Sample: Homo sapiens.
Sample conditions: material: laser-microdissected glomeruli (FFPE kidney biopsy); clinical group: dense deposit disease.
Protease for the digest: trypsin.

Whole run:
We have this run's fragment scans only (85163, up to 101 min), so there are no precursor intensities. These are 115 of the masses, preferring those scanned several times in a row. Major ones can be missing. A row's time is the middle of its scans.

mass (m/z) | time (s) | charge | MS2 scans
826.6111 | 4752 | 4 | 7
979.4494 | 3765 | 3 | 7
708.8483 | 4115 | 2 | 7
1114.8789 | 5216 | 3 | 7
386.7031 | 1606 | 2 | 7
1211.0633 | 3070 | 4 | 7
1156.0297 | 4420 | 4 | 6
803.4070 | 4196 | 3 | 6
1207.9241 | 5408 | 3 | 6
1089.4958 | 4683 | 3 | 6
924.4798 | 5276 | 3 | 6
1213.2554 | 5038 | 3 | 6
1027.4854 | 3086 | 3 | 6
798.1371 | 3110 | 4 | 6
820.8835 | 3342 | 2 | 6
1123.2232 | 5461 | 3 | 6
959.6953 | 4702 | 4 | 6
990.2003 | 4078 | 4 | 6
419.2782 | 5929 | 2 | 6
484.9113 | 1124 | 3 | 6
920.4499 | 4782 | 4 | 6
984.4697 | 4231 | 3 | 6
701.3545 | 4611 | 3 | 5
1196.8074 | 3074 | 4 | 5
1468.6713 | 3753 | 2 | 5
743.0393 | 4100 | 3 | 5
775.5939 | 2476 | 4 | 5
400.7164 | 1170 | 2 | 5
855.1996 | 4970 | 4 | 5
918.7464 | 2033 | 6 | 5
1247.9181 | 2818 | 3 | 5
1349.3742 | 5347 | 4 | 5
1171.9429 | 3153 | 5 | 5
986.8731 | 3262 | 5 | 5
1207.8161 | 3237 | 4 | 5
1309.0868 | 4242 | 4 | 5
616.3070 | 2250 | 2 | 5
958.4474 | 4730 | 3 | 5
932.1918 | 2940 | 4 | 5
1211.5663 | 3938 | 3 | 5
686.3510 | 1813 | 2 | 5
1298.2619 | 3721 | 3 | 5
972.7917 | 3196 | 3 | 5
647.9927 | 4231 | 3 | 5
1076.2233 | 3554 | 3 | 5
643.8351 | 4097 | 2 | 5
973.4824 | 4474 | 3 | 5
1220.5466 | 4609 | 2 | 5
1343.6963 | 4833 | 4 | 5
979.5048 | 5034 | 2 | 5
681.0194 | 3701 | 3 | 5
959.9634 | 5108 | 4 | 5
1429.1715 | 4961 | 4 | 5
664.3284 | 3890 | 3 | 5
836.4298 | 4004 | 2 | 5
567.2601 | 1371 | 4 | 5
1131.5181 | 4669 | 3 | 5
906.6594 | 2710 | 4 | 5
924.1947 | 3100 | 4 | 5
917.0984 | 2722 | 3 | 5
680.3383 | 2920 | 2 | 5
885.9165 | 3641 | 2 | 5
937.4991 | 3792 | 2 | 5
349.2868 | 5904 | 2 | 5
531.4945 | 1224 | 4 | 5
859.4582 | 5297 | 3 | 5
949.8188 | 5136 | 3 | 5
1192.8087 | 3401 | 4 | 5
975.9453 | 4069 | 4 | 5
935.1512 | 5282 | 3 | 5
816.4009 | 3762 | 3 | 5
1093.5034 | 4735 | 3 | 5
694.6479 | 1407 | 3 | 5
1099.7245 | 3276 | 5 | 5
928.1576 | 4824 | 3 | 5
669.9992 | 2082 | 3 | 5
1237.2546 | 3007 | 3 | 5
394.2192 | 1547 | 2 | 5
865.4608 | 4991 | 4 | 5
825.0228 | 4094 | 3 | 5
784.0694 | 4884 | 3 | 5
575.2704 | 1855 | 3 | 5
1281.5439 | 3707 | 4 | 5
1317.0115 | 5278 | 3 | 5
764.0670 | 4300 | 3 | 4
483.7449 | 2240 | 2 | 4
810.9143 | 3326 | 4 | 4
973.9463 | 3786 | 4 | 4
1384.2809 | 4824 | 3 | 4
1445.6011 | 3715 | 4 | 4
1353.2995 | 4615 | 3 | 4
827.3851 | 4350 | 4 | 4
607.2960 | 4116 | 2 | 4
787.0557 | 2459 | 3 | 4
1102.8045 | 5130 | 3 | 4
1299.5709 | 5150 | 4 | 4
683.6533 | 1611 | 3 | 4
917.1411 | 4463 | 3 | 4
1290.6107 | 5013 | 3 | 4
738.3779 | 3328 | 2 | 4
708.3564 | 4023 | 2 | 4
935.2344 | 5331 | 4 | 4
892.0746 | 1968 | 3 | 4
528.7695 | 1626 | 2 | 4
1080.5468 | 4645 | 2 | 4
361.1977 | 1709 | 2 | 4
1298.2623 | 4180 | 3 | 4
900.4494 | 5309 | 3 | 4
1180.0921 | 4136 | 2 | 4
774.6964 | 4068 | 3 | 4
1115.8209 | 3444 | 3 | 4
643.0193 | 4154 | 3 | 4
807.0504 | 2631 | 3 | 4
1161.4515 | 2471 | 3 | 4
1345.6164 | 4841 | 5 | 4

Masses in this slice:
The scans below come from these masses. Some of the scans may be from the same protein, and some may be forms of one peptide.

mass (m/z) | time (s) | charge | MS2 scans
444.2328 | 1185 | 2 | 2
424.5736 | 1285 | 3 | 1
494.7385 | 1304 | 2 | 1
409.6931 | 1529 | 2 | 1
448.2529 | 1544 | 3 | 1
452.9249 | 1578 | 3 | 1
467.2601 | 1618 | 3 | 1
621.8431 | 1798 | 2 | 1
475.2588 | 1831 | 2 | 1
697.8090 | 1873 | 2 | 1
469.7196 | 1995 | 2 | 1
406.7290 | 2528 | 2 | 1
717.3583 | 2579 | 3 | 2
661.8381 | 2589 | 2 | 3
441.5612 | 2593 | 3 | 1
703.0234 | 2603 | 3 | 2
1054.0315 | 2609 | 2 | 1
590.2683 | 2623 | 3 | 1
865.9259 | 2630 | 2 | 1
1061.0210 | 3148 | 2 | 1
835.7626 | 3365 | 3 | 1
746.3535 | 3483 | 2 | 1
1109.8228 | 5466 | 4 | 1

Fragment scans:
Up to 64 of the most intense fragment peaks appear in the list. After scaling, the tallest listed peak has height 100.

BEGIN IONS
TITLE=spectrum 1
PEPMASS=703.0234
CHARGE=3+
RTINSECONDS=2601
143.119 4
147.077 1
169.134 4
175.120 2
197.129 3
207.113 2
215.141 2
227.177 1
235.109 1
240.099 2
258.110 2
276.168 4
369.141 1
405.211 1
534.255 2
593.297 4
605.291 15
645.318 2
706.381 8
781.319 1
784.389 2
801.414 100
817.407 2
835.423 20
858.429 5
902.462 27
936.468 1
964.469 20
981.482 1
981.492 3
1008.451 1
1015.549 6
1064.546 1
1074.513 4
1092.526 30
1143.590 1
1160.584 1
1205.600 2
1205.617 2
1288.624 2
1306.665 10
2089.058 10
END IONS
Identified fragments: 801.414 = y7; 1092.526 = b9; 902.462 = y8; 835.423 = b7; 964.469 = b8; 605.291 = y5; 1306.665 = b11; 706.381 = b6; 1015.549 = y9; 169.134 = int PV-CO; 593.297 = b5; 276.168 = y2; 1074.513 = b9-H2O; 197.129 = int PV; 534.255 = y4; 207.113 = a2; 240.099 = int EQ-H2O; 1205.600 = b10; 258.110 = int EQ; 645.318 = b11-NH3 2+; 215.141 = int LT; 175.120 = y1; 784.389 = y7-NH3; 817.407 = b7-H2O; 936.468 = a8; 235.109 = b2; 405.211 = y3
Best candidate: AYK(me)SELEEQLTPVAEETR [75%] / AYKSE(me)LEEQLTPVAEETR [15%]
From: Apolipoprotein E (APOE, P02649)

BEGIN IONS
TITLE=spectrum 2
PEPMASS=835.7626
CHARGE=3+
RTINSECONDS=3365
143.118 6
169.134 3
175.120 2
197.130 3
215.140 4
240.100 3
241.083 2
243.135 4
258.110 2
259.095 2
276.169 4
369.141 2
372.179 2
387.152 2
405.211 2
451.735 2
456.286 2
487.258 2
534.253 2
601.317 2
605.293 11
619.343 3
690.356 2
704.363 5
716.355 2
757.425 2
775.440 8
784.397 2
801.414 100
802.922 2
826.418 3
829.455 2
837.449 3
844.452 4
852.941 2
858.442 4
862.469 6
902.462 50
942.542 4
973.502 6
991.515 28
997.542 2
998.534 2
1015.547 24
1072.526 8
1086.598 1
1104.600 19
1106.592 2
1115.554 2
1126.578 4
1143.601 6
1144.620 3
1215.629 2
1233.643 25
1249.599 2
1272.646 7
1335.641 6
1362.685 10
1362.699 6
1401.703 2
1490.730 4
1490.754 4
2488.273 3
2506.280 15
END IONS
Identified fragments: 801.414 = y7; 902.462 = y8; 991.515 = b8; 1233.643 = b10; 1015.547 = y9; 1104.600 = b9; 605.293 = y5; 1362.685 = b11; 775.440 = b6; 1272.646 = y11; 862.469 = b7; 143.118 = imm K(ac); 973.502 = b8-H2O; 1143.601 = y10; 704.363 = y6; 1490.730 = b12; 276.169 = y2; 1126.578 = y10-NH3; 243.135 = b2; 844.452 = b7-H2O; 215.140 = a2; 169.134 = int PV-CO; 240.100 = int EQ-H2O; 197.130 = int PV; 487.258 = b8-H2O 2+; 1215.629 = b10-H2O; 259.095 = int EE; 534.253 = y4; 372.179 = int ELE; 405.211 = y3; 757.425 = b6-H2O; 369.141 = int EEQ-H2O; 175.120 = y1; 258.110 = int EQ; 852.941 = b14 2+; 1401.703 = y12; 241.083 = int EE-H2O; 451.735 = y8 2+; 387.152 = int EEQ; 1115.554 = b19 2+; 997.542 = y9-H2O; 1086.598 = b9-H2O
Best candidate: ELKAYK(ac)SELEEQLTPVAEETR [85%]
From: Apolipoprotein E (APOE, P02649)

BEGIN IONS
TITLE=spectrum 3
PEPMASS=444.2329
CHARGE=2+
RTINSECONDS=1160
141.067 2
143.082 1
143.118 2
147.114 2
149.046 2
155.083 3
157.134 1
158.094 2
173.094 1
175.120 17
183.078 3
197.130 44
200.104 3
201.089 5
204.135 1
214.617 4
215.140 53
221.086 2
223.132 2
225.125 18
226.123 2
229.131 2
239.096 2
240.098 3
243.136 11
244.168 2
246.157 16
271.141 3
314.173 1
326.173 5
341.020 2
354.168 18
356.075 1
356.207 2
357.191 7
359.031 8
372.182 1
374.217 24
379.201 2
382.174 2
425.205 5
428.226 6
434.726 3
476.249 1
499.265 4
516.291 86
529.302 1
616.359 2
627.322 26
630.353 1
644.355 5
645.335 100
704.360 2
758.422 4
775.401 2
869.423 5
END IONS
Identified fragments: 645.335 = y6; 516.291 = y5; 215.140 = a2; 374.217 = y3; 225.125 = b2-H2O; 354.168 = b3-H2O; 175.120 = y1; 246.157 = y2; 243.136 = b2; 357.191 = y3-NH3; 428.226 = y4-NH3; 425.205 = b4-H2O; 201.089 = int Q(deam)A; 499.265 = y5-NH3; 758.422 = y7; 214.617 = y4-NH3 2+; 271.141 = int AAQ; 200.104 = int AQ; 229.131 = y2-NH3; 223.132 = y4 2+; 158.094 = y1-NH3; 356.207 = y3-H2O; 314.173 = int LQ(deam)A; 372.182 = b3; 143.082 = int AA; 173.094 = int Q(deam)A-CO
Best candidate: ELQ(deam)AAQAR [99%]
From: Apolipoprotein E (APOE, P02649) (or a close relative)

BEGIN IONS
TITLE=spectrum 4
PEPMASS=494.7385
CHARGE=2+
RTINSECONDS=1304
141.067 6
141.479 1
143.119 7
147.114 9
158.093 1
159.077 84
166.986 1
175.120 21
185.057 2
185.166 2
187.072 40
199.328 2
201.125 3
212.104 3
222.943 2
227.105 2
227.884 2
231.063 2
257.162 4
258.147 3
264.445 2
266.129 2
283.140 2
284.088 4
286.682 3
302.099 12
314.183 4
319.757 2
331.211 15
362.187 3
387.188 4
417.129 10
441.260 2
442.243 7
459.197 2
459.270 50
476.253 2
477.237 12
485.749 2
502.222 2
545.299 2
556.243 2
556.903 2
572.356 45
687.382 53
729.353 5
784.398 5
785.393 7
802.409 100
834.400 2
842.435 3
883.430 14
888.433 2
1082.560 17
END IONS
Identified fragments: 802.409 = y6; 159.077 = a2; 687.382 = y5; 459.270 = y3; 572.356 = y4; 187.072 = b2; 175.120 = y1; 331.211 = y2; 302.099 = b3; 417.129 = b4; 442.243 = y3-NH3; 784.398 = y6-H2O; 284.088 = b3-H2O; 314.183 = y2-NH3; 286.682 = y4 2+; 441.260 = y3-H2O; 231.063 = int DD; 158.093 = y1-NH3
Best candidate: DADDLQK(fo)R [90%]
From: Apolipoprotein E (APOE, P02649)

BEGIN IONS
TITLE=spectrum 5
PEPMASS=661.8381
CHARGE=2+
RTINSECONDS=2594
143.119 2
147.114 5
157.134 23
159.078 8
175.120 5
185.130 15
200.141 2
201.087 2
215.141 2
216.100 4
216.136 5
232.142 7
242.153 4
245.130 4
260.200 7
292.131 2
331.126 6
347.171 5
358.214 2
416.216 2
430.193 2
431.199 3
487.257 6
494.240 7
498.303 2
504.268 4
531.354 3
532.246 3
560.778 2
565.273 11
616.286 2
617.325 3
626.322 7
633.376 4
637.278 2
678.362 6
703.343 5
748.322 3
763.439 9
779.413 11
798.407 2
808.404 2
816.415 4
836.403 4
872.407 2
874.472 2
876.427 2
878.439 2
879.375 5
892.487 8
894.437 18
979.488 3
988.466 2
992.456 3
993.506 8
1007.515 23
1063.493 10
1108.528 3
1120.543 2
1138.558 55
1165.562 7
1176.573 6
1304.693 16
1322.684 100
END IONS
Identified fragments: 1322.684 = precursor; 1138.558 = y9; 157.134 = a2; 1007.515 = y8; 185.130 = b2; 1063.493 = b9; 763.439 = y6; 892.487 = y7; 260.200 = y2; 626.322 = y10 2+; 1176.573 = b10; 147.114 = y1; 431.199 = b4; 617.325 = y10-H2O 2+; 532.246 = b9 2+; 531.354 = y4; 874.472 = y7-H2O; 560.778 = y9-H2O 2+; 1120.543 = y9-H2O
Best candidate: ALMDETMK(me)ELK [75%] / ALMDETMKE(me)LK [15%]
From: Apolipoprotein E (APOE, P02649)

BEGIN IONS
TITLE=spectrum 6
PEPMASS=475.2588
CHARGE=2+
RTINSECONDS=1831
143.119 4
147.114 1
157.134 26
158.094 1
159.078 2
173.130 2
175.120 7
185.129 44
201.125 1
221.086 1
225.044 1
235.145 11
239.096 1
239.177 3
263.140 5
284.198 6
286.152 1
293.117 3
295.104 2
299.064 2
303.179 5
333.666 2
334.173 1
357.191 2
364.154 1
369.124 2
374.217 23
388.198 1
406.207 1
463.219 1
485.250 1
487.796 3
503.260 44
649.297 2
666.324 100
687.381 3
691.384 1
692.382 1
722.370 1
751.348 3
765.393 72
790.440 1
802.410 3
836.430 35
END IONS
Identified fragments: 666.324 = y6; 765.393 = y7; 503.260 = y5; 185.129 = b2; 836.430 = y8; 157.134 = a2; 374.217 = y4; 235.145 = int VY-CO; 175.120 = y1; 284.198 = b3; 263.140 = int VY; 303.179 = y3; 293.117 = int YQ(deam); 357.191 = y4-NH3; 333.666 = y6 2+; 649.297 = y6-NH3; 158.094 = y1-NH3; 286.152 = y3-NH3; 364.154 = int YQ(deam)A; 463.219 = int AVYQ(deam)
Best candidate: LAVYQ(deam)AGAR [99%]
From: Apolipoprotein E (APOE, P02649)

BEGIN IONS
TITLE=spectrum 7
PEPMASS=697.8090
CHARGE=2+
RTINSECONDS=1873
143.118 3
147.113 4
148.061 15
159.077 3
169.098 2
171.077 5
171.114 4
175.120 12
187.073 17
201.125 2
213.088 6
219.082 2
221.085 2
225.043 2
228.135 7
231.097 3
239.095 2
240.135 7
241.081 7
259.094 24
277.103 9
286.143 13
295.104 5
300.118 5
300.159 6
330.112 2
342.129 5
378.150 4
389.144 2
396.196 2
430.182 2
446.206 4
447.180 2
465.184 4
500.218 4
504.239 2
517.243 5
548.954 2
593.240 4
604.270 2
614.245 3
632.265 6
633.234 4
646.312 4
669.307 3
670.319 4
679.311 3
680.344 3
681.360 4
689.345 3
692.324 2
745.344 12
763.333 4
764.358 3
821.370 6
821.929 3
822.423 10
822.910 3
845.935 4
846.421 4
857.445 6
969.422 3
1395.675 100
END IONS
Identified fragments: 259.094 = y2-H2O; 187.073 = b2; 148.061 = y1; 286.143 = b3; 745.344 = b7; 277.103 = y2; 632.265 = b6; 633.234 = y6-NH3; 763.333 = y7; 681.360 = b7-CH4SO; 378.150 = y3; 446.206 = int VQAM(ox); 593.240 = y5; 465.184 = y4; 159.077 = a2; 447.180 = y4-H2O
Best candidate: GEVQAM(ox)LGQSTEE [99%]
From: Apolipoprotein E (APOE, P02649)

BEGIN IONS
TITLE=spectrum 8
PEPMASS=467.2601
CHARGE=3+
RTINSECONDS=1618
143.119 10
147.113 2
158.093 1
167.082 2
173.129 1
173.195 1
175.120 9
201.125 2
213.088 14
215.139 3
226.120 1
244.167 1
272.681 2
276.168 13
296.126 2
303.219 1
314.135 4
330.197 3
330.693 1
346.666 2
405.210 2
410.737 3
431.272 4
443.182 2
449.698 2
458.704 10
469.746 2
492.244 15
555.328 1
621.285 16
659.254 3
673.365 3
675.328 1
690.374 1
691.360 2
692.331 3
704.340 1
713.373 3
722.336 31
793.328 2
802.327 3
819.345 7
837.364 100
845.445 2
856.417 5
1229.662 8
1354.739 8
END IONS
Identified fragments: 143.119 = a1; 175.120 = y1; 1229.662 = y10; 856.417 = b7; 431.272 = y3; 330.197 = y5 2+; 272.681 = y4 2+; 845.445 = y7; 158.093 = y1-NH3; 555.328 = b4; 303.219 = y2
Best candidate: (cam)-LLRDADDLQKR [40%]
From: Apolipoprotein E (APOE, P02649), if the peptide is right

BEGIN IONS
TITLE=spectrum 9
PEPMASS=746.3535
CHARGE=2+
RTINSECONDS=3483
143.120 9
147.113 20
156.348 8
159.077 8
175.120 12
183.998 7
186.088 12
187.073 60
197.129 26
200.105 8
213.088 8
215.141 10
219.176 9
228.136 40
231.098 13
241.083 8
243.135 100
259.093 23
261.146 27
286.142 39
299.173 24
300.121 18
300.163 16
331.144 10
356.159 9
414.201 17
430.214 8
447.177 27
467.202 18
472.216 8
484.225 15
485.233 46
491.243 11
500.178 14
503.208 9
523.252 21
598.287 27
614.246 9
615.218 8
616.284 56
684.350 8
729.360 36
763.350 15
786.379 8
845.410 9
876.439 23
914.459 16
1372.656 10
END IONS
Compared with scan 7, this peptide measures about 97.09 Da heavier. Recurring here: that scan's b2 and b3. Shifted by that mass: scan 7's b6 to 729.360 (b7 here).
Identified fragments: 243.135 = y2-H2O; 187.073 = b2; 616.284 = b6; 485.233 = b5; 228.136 = int VQ; 286.142 = b3; 729.360 = b7; 261.146 = y2; 447.177 = int STEE; 299.173 = int VQA; 876.439 = y8; 259.093 = int EE; 414.201 = b4; 914.459 = b9; 763.350 = y7; 231.098 = int TE; 186.088 = int GQ; 491.243 = y4; 331.144 = int QAM; 213.088 = int TE-H2O; 159.077 = a2; 200.105 = int QA; 241.083 = int EE-H2O; 786.379 = b8; 430.214 = int VQAM
Best candidate: GEVQAMLGQSTEEL [99%]
From: Apolipoprotein E (APOE, P02649)

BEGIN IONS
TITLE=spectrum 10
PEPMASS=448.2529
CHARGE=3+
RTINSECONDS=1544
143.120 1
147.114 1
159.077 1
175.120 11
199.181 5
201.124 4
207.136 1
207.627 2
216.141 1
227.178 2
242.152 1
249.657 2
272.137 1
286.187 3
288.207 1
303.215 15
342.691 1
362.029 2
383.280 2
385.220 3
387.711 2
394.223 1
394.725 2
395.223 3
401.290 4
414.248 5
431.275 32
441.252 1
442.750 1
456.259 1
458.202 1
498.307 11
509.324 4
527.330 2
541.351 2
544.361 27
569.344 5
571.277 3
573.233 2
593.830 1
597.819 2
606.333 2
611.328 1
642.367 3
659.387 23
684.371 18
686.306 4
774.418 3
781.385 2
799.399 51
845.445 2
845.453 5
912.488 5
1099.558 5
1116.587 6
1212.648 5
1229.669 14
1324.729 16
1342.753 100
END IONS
Identified fragments: 1342.753 = precursor; 799.399 = b7; 431.275 = y3; 544.361 = y4; 659.387 = y5; 684.371 = b6; 303.215 = y2; 1229.669 = y10; 175.120 = y1; 498.307 = b4; 1116.587 = y9; 1099.558 = y9-NH3; 414.248 = y3-NH3; 199.181 = a2; 1212.648 = y10-NH3; 569.344 = b5; 912.488 = b8; 774.418 = y6; 642.367 = y5-NH3; 286.187 = y2-NH3; 385.220 = int LRD; 207.627 = y3-NH3 2+; 541.351 = a5; 845.445 = y7; 383.280 = b3; 781.385 = b7-H2O; 527.330 = y4-NH3; 387.711 = y6 2+; 606.333 = y10-H2O 2+; 227.178 = b2; 249.657 = b4 2+; 456.259 = int LRDA; 342.691 = b6 2+; 216.141 = y3 2+; 272.137 = int RD; 242.152 = int LQ; 458.202 = int RDAD
Best candidate: LLRDADDLQKR [99%]
From: Apolipoprotein E (APOE, P02649)

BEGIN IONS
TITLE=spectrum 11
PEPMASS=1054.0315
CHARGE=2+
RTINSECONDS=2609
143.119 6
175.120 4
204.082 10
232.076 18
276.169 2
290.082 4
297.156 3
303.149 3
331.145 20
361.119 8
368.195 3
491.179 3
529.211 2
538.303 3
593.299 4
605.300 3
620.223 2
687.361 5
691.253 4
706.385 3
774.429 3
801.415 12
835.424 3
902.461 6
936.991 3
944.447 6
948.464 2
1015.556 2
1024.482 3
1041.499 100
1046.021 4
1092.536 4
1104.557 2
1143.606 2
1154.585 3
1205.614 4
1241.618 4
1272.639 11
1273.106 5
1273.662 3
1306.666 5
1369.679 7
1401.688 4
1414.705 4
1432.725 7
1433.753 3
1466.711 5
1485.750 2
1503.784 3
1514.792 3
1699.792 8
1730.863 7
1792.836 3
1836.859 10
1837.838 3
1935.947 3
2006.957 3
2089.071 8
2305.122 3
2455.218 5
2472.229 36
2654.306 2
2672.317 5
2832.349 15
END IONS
Against scan 2, this peptide measures about 398.22 Da lighter. Recurring here: that scan's y2, y5, y7, y8, y9, y10, y11 and y12. Shifted by that mass: scan 2's b8 to 593.299 (b5 here), b9 to 706.385 (b6 here), b10 to 835.424 (b7 here), b12 to 1092.536 (b9 here).
Identified fragments: 801.415 = y7; 1272.639 = y11; 1730.863 = y15; 902.461 = y8; 1306.666 = b11; 1401.688 = y12; 1205.614 = b10; 1092.536 = b9; 593.299 = b5; 175.120 = y1; 835.424 = b7; 605.300 = y5; 936.991 = y16 2+; 706.385 = b6; 1514.792 = y13; 276.169 = y2; 1015.556 = y9; 1485.750 = b13-NH3; 1143.606 = y10
Best candidate: AYK(me)SELEEQLTPVAEETR [90%]
From: Apolipoprotein E (APOE, P02649)

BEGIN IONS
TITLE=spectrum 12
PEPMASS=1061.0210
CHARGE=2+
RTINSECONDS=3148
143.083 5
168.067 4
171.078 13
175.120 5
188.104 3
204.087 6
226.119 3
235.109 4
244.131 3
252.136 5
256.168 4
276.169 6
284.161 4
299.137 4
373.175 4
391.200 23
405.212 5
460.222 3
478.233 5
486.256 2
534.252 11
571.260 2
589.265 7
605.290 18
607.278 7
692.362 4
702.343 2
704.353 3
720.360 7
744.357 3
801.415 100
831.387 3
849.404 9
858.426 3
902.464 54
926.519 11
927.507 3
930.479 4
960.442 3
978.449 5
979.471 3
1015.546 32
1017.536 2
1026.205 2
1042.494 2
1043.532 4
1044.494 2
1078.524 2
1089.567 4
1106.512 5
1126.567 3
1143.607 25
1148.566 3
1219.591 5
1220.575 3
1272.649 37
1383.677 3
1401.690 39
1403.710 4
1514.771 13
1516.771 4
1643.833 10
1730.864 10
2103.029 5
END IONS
Against scan 11, the neutral mass is about 13.98 Da heavier. Shared peaks include that scan's y7, y8, y9, y10, y11, y12, y13 and y15. Shifted by that mass: that scan's b5 to 607.278, b6 to 720.360, b7 to 849.404, b9 to 1106.512, b10 to 1219.591.
Identified fragments: 801.415 = y7; 902.464 = y8; 1401.690 = y12; 1272.649 = y11; 1015.546 = y9; 1143.607 = y10; 391.200 = b3; 605.290 = y5; 1514.771 = y13; 534.252 = y4; 1730.864 = y15; 1643.833 = y14; 849.404 = b7; 607.278 = b5; 720.360 = b6; 589.265 = b5-H2O; 276.169 = y2; 405.212 = y3; 478.233 = b4; 175.120 = y1; 978.449 = b8; 1106.512 = b9; 1219.591 = b10; 235.109 = b2; 1516.771 = b13; 692.362 = a6; 373.175 = int K(fo)SE; 244.131 = int K(fo)S; 460.222 = b4-H2O; 1383.677 = y12-H2O; 960.442 = b8-H2O; 226.119 = int K(fo)S-H2O; 831.387 = b7-H2O; 486.256 = int K(fo)SEL; 702.343 = b6-H2O
Best candidate: AYK(fo)SELEEQLTPVAEETR [90%]
From: Apolipoprotein E (APOE, P02649)

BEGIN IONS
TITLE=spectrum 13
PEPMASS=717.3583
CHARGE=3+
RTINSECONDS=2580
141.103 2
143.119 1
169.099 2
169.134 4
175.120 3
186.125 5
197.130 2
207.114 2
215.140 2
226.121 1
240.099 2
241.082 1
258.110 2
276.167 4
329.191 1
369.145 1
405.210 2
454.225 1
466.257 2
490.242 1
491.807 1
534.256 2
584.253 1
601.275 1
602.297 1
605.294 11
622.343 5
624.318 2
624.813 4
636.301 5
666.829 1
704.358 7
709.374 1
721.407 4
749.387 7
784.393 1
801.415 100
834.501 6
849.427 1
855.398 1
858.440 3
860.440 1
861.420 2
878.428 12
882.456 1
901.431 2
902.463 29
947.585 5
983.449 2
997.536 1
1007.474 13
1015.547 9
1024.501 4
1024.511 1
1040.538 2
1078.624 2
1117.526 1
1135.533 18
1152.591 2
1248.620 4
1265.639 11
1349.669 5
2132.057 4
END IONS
Against scan 12, this peptide measures about 29.03 Da heavier. The peaks in common include that scan's y1, y2, y3, y4, y5, y7, y8 and y9. Shifted by that mass: scan 12's b5 to 636.301, b6 to 749.387, b7 to 878.428, b8 to 1007.474, b9 to 1135.533.
Identified fragments: 801.415 = y7; 902.463 = y8; 1135.533 = b9; 1007.474 = b8; 878.428 = b7; 605.294 = y5; 1015.547 = y9; 704.358 = y6; 749.387 = b6; 1349.669 = b11; 636.301 = b5; 276.167 = y2; 169.134 = int PV-CO; 624.813 = b10 2+; 1248.620 = b10; 175.120 = y1; 240.099 = int EQ-H2O; 197.130 = int PV; 258.110 = int EQ; 534.256 = y4; 215.140 = int LT; 405.210 = y3; 784.393 = y7-NH3; 666.829 = b11-NH3 2+; 1117.526 = b9-H2O; 997.536 = y9-H2O
Best candidate: (cam)-AYKSELEEQLTPVAEETR [60%] / AYK(cam)SELEEQLTPVAEETR [10%]
From: Apolipoprotein E (APOE, P02649), if the peptide is right

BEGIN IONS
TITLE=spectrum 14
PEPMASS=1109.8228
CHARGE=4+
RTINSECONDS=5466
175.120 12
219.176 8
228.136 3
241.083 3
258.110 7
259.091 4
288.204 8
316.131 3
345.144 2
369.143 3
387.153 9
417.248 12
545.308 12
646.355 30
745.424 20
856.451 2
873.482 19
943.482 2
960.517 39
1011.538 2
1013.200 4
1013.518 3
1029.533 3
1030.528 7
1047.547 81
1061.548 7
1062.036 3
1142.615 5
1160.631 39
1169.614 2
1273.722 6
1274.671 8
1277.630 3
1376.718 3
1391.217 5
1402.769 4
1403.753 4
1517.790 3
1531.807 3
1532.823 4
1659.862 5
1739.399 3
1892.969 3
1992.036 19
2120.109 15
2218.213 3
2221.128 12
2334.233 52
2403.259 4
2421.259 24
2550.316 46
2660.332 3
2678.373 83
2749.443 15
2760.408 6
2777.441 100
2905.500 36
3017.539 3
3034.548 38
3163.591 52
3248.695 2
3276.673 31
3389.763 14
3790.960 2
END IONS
Identified fragments: 2777.441 = b22; 2678.373 = b21; 1047.547 = y9; 2334.233 = b18; 3163.591 = b25; 2550.316 = b20; 960.517 = y8; 1160.631 = y10; 3034.548 = b24; 2905.500 = b23; 3276.673 = b26; 646.355 = y5; 2421.259 = b19; 745.424 = y6; 873.482 = y7; 1992.036 = b15; 2120.109 = b16; 2749.443 = a22; 3389.763 = b27; 545.308 = y4; 175.120 = y1; 2221.128 = b17; 417.248 = y3; 387.153 = int QEE; 288.204 = y2; 1030.528 = y9-NH3; 258.110 = int EQ; 2760.408 = b22-NH3; 1273.722 = y11; 1659.862 = y14; 1142.615 = y10-H2O; 1532.823 = y13 iso1; 1402.769 = y12; 2403.259 = b19-H2O; 2660.332 = b21-H2O; 1531.807 = y13; 1892.969 = b14; 316.131 = b2; 1029.533 = y9-H2O; 3017.539 = b24-NH3; 1517.790 = b24 2+; 369.143 = int QEE-H2O; 228.136 = int VQ; 943.482 = y8-NH3; 856.451 = y7-NH3; 345.144 = int SEQ; 3790.960 = b31
Best candidate: WELALGRFWDYLRWVQTLSEQVQEELLSSQVTQELR [99%]
From: Apolipoprotein E (APOE, P02649)

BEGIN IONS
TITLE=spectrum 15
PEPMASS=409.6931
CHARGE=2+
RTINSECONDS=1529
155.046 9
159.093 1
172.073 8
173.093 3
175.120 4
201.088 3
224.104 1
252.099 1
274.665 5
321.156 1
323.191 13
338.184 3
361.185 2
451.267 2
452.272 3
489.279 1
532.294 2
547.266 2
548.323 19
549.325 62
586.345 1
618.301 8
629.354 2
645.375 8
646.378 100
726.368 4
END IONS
Identified fragments: 618.301 = y5; 175.120 = y1; 173.093 = a2; 201.088 = b2; 361.185 = y3; 547.266 = y4; 159.093 = imm W
Best candidate: AQ(deam)AWGER [75%]
From: Apolipoprotein E (APOE, P02649), if the peptide is right

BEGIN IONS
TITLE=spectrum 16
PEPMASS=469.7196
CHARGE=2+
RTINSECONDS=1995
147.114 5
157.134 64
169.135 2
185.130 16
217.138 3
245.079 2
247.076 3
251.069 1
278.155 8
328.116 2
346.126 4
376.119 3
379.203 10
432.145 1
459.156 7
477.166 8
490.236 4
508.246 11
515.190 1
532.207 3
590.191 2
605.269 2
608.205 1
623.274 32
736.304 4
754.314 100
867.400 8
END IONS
Identified fragments: 754.314 = y6; 157.134 = a2; 623.274 = y5; 185.130 = b2; 508.246 = y4; 379.203 = y3; 867.400 = y7; 477.166 = int MDET; 278.155 = y2; 147.114 = y1; 490.236 = y4-H2O; 346.126 = int DET; 736.304 = y6-H2O; 376.119 = int MDE; 247.076 = int MD; 328.116 = int DET-H2O; 605.269 = y5-H2O; 245.079 = int DE
Best candidate: ALMDETMK [99%]
From: Apolipoprotein E (APOE, P02649)

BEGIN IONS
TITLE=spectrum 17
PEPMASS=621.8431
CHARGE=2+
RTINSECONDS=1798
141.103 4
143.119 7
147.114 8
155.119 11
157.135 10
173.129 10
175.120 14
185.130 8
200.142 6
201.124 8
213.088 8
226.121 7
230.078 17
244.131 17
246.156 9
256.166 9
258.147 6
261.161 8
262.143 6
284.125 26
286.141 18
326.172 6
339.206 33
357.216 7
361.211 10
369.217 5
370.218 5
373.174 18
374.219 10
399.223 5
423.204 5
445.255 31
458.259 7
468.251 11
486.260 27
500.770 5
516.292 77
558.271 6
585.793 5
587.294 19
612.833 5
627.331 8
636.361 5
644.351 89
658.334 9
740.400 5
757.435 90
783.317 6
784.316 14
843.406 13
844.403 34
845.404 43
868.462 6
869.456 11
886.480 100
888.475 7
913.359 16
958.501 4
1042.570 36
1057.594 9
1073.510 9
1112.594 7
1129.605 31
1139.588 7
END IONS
Against scan 3, the neutral mass is about 355.22 Da heavier. Recurring here: that scan's y1, y2, y3 and y5.
Identified fragments: 886.480 = y8; 757.435 = y7; 644.351 = y6; 516.292 = y5; 1042.570 = y9; 339.206 = b3-H2O; 445.255 = y4; 1129.605 = y10; 486.260 = b4; 286.141 = int K(fo)E; 373.174 = int SK(fo)E; 244.131 = int SK(fo); 175.120 = y1; 869.456 = y8-NH3; 468.251 = b4-H2O; 173.129 = a2; 374.219 = y3; 246.156 = y2; 201.124 = b2; 627.331 = y6-NH3; 357.216 = b3; 226.121 = int SK(fo)-H2O; 258.147 = int K(fo)E-CO; 868.462 = y8-H2O; 399.223 = int K(fo)EL
Best candidate: LSK(fo)ELQAAQAR [90%]
From: Apolipoprotein E (APOE, P02649)

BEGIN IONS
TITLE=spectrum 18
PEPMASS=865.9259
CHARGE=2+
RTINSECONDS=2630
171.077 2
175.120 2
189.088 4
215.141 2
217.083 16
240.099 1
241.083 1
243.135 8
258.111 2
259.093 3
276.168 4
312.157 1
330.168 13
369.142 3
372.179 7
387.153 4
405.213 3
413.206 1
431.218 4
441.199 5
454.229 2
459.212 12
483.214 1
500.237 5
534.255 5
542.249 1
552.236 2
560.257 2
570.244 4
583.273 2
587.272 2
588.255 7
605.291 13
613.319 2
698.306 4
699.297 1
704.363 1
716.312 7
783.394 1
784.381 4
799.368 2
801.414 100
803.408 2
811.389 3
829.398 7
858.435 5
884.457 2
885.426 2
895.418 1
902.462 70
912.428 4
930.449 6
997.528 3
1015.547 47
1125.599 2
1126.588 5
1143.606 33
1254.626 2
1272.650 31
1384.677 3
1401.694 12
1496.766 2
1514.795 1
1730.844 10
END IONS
Relative to scan 11, the neutral mass is about 376.21 Da lighter. Recurring here: scan 11's y2, y5, y7, y8, y9, y10, y11 and y12. Shifted by that mass: that scan's b5 to 217.083 (b2 here), b6 to 330.168 (b3 here), b7 to 459.212 (b4 here), b9 to 716.312 (b6 here), b10 to 829.398 (b7 here).
Identified fragments: 801.414 = y7; 902.462 = y8; 1015.547 = y9; 1143.606 = y10; 1272.650 = y11; 217.083 = b2; 330.168 = b3; 605.291 = y5; 1401.694 = y12; 459.212 = b4; 1730.844 = precursor; 243.135 = int EL; 716.312 = b6; 588.255 = b5; 829.398 = b7; 372.179 = int ELE; 930.449 = b8; 1126.588 = y10-NH3; 534.255 = y4; 500.237 = int LEEQ; 441.199 = b4-H2O; 276.168 = y2; 912.428 = b8-H2O; 570.244 = b5-H2O; 784.381 = y7-NH3; 189.088 = a2; 698.306 = b6-H2O; 431.218 = a4; 387.153 = int EEQ; 369.142 = int EEQ-H2O; 405.213 = y3; 811.389 = b7-H2O; 997.528 = y9-H2O; 259.093 = int EE; 1384.677 = y12-NH3; 1496.766 = y13-H2O; 258.111 = int EQ; 215.141 = int LT; 884.457 = y8-H2O; 175.120 = y1; 560.257 = a5; 1125.599 = y10-H2O; 240.099 = int EQ-H2O; 704.363 = y6; 312.157 = b3-H2O; 241.083 = int EE-H2O
Best candidate: SELEEQLTPVAEETR [99%]
From: Apolipoprotein E (APOE, P02649)

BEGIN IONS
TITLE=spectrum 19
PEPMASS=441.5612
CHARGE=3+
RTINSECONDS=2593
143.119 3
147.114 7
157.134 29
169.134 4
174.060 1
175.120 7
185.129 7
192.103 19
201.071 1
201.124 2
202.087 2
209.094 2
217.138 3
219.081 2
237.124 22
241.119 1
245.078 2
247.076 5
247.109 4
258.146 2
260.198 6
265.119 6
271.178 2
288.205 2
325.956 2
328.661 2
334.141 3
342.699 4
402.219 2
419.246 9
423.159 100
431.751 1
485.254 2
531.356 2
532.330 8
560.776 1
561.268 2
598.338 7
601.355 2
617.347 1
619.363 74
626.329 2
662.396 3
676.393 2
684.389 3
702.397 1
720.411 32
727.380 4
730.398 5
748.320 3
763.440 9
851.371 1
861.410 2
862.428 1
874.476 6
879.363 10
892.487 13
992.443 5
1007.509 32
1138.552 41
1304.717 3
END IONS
Against scan 16, this peptide measures about 384.24 Da heavier. Shared peaks include scan 16's b2 and y1. Shifted by that mass: that scan's y2 to 662.396 (y5 here), y3 to 763.440 (y6 here), y4 to 892.487 (y7 here), y5 to 1007.509 (y8 here), y6 to 1138.552 (y9 here).
Identified fragments: 1138.552 = y9; 1007.509 = y8; 157.134 = a2; 892.487 = y7; 763.440 = y6; 185.129 = b2; 147.114 = y1; 874.476 = y7-H2O; 260.198 = y2; 662.396 = y5; 531.356 = y4; 626.329 = y10 2+; 561.268 = y9-NH3 2+; 560.776 = y9-H2O 2+
Best candidate: ALMDETMK(me)ELK [75%] / ALMDETMKE(me)LK [15%]
From: Apolipoprotein E (APOE, P02649)

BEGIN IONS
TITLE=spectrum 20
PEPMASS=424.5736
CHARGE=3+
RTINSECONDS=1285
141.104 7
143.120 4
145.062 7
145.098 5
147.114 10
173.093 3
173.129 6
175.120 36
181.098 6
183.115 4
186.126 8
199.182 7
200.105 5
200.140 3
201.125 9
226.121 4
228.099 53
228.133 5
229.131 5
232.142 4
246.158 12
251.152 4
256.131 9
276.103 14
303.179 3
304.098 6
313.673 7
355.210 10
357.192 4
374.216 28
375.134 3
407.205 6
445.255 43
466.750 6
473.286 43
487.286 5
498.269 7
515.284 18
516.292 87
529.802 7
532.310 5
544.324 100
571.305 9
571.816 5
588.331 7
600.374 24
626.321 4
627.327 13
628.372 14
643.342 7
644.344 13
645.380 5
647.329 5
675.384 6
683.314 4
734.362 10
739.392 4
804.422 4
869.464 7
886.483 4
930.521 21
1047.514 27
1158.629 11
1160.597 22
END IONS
Against scan 17, this peptide measures about 29.03 Da heavier. The peaks in common include that scan's b2, y1, y2, y3, y4, y5 and y8. Moved by the same mass: that scan's b4 to 515.284, y10 to 1158.629.
Identified fragments: 516.292 = y5; 445.255 = y4; 175.120 = y1; 374.216 = y3; 600.374 = a5; 515.284 = b4; 628.372 = b5; 627.327 = y6-NH3; 246.158 = y2; 1158.629 = y10; 201.125 = b2; 571.305 = y10-NH3 2+; 173.129 = a2; 229.131 = y2-NH3; 183.115 = b2-H2O; 886.483 = y8; 357.192 = y3-NH3
Best candidate: LSK(cam)ELQAAQAR [55%] / (cam)-LSKELQAAQAR [15%]
From: Apolipoprotein E (APOE, P02649), if the peptide is right

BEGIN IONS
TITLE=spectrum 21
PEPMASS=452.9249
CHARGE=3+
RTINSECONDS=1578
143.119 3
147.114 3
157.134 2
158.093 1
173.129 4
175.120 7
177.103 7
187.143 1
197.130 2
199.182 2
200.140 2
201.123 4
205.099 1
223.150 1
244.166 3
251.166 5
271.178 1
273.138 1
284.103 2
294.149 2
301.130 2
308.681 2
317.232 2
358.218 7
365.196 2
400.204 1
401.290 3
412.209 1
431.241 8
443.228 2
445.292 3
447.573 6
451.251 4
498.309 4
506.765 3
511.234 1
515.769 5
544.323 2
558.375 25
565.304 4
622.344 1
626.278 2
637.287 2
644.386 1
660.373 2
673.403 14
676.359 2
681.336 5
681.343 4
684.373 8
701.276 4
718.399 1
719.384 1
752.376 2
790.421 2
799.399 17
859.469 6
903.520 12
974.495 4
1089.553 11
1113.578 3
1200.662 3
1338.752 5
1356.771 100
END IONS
Against scan 10, this peptide measures about 14.02 Da heavier. Shared peaks include scan 10's b4, b6, b7 and y1. Shifted by that mass, divided by the ion's charge: scan 10's y2 to 317.232, y3 to 445.292, y3 2+ to 223.150, y4 to 558.375, y5 to 673.403.
Identified fragments: 1356.771 = precursor; 558.375 = y4; 799.399 = b7; 673.403 = y5; 684.373 = b6; 175.120 = y1; 859.469 = y7; 974.495 = y8; 498.309 = b4; 445.292 = y3; 1113.578 = y9-NH3; 317.232 = y2; 199.182 = a2; 271.178 = y4-NH3 2+; 622.344 = y10 2+; 223.150 = y3 2+; 158.093 = y1-NH3; 400.204 = b7 2+
Best candidate: LLRDADDLQK(me)R [90%]
From: Apolipoprotein E (APOE, P02649)

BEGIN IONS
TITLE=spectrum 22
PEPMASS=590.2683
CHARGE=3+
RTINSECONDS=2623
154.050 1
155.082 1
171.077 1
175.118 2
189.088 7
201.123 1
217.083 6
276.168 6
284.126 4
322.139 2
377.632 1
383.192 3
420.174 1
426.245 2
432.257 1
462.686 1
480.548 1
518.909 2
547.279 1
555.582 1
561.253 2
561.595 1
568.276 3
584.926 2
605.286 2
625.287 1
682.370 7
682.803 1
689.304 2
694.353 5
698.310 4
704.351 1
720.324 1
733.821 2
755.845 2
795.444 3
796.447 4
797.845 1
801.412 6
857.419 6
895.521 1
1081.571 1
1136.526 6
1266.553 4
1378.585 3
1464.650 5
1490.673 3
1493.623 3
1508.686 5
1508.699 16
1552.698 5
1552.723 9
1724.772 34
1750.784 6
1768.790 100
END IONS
Identified fragments: 1768.790 = precursor; 1552.723 = y13; 189.088 = a2; 217.083 = b2; 801.412 = y7; 276.168 = y2; 1493.623 = b13; 175.118 = y1; 605.286 = y5; 720.324 = y12 2+; 480.548 = y12 3+; 704.351 = y6
Best candidate: SELEEQLTPVAEETR + a calcium ion in place of two protons (+37.947 Da) (site open) [40%]
From: Apolipoprotein E (APOE, P02649), if the peptide is right

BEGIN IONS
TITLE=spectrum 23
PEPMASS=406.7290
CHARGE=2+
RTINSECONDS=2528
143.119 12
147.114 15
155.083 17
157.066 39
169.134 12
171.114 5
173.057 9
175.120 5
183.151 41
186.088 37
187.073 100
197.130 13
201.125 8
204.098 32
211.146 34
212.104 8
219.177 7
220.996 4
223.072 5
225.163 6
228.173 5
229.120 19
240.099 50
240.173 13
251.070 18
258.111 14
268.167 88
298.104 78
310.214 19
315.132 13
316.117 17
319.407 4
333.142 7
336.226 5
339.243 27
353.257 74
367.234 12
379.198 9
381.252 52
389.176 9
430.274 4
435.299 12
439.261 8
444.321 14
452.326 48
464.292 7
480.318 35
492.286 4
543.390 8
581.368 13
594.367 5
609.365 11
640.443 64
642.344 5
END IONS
Identified fragments: 187.073 = y2-NH3; 268.167 = b3; 353.257 = a4; 381.252 = b4; 452.326 = a5; 186.088 = y2-H2O; 480.318 = b5; 204.098 = y2; 310.214 = int PLV; 316.117 = y3-NH3; 315.132 = y3-H2O; 240.173 = a3; 581.368 = a6; 367.234 = int GPLV; 143.119 = a2; 609.365 = b6; 439.261 = int PLVE; 333.142 = y3; 171.114 = b2; 642.344 = y6
Best candidate: LGPLVEQG [95%]
From: Apolipoprotein E (APOE, P02649)

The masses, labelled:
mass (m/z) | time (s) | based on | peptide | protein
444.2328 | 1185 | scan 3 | ELQ(deam)AAQAR | APOE (or a close relative)
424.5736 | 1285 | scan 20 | LSK(cam)ELQAAQAR (uncertain) | APOE, if the peptide is right
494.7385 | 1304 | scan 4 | DADDLQK(fo)R | APOE
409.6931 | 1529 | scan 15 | AQ(deam)AWGER (uncertain) | APOE, if the peptide is right
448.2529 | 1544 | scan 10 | LLRDADDLQKR | APOE
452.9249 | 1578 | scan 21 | LLRDADDLQK(me)R | APOE
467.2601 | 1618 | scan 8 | (cam)-LLRDADDLQKR (only a guess) | APOE, if the peptide is right
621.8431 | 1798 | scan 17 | LSK(fo)ELQAAQAR | APOE
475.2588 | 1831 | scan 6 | LAVYQ(deam)AGAR | APOE
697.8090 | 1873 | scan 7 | GEVQAM(ox)LGQSTEE | APOE
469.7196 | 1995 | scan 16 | ALMDETMK | APOE
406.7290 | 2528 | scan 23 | LGPLVEQG | APOE
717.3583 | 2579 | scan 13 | (cam)-AYKSELEEQLTPVAEETR (uncertain) | APOE, if the peptide is right
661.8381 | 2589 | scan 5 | ALMDETMK(me)ELK (site uncertain) | APOE
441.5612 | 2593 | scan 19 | ALMDETMK(me)ELK (site uncertain) | APOE
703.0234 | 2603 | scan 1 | AYK(me)SELEEQLTPVAEETR (site uncertain) | APOE
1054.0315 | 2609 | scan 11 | AYK(me)SELEEQLTPVAEETR | APOE
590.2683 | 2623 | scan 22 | SELEEQLTPVAEETR, carrying a calcium ion in place of two protons (+37.947 Da) at an undetermined site (only a guess) | APOE, if the peptide is right
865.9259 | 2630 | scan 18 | SELEEQLTPVAEETR | APOE
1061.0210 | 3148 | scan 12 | AYK(fo)SELEEQLTPVAEETR | APOE
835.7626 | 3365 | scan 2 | ELKAYK(ac)SELEEQLTPVAEETR | APOE
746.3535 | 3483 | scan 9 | GEVQAMLGQSTEEL | APOE
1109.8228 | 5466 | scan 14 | WELALGRFWDYLRWVQTLSEQVQEELLSSQVTQELR | APOE

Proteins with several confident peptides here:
- Scans 1, 2, 3, 4, 5, 6, 7, 9, 10, 11, 12, 14, 16, 17, 18, 19, 21 and 23: 14 peptides of Apolipoprotein E (APOE, P02649). These scans cover residues 44-108, 111-121, 138-151, 166-185 and 199-206 of its 317 residues. 1 of the peptides could also come from a close relative. Scans 8, 13, 15, 20 and 22 may belong here too.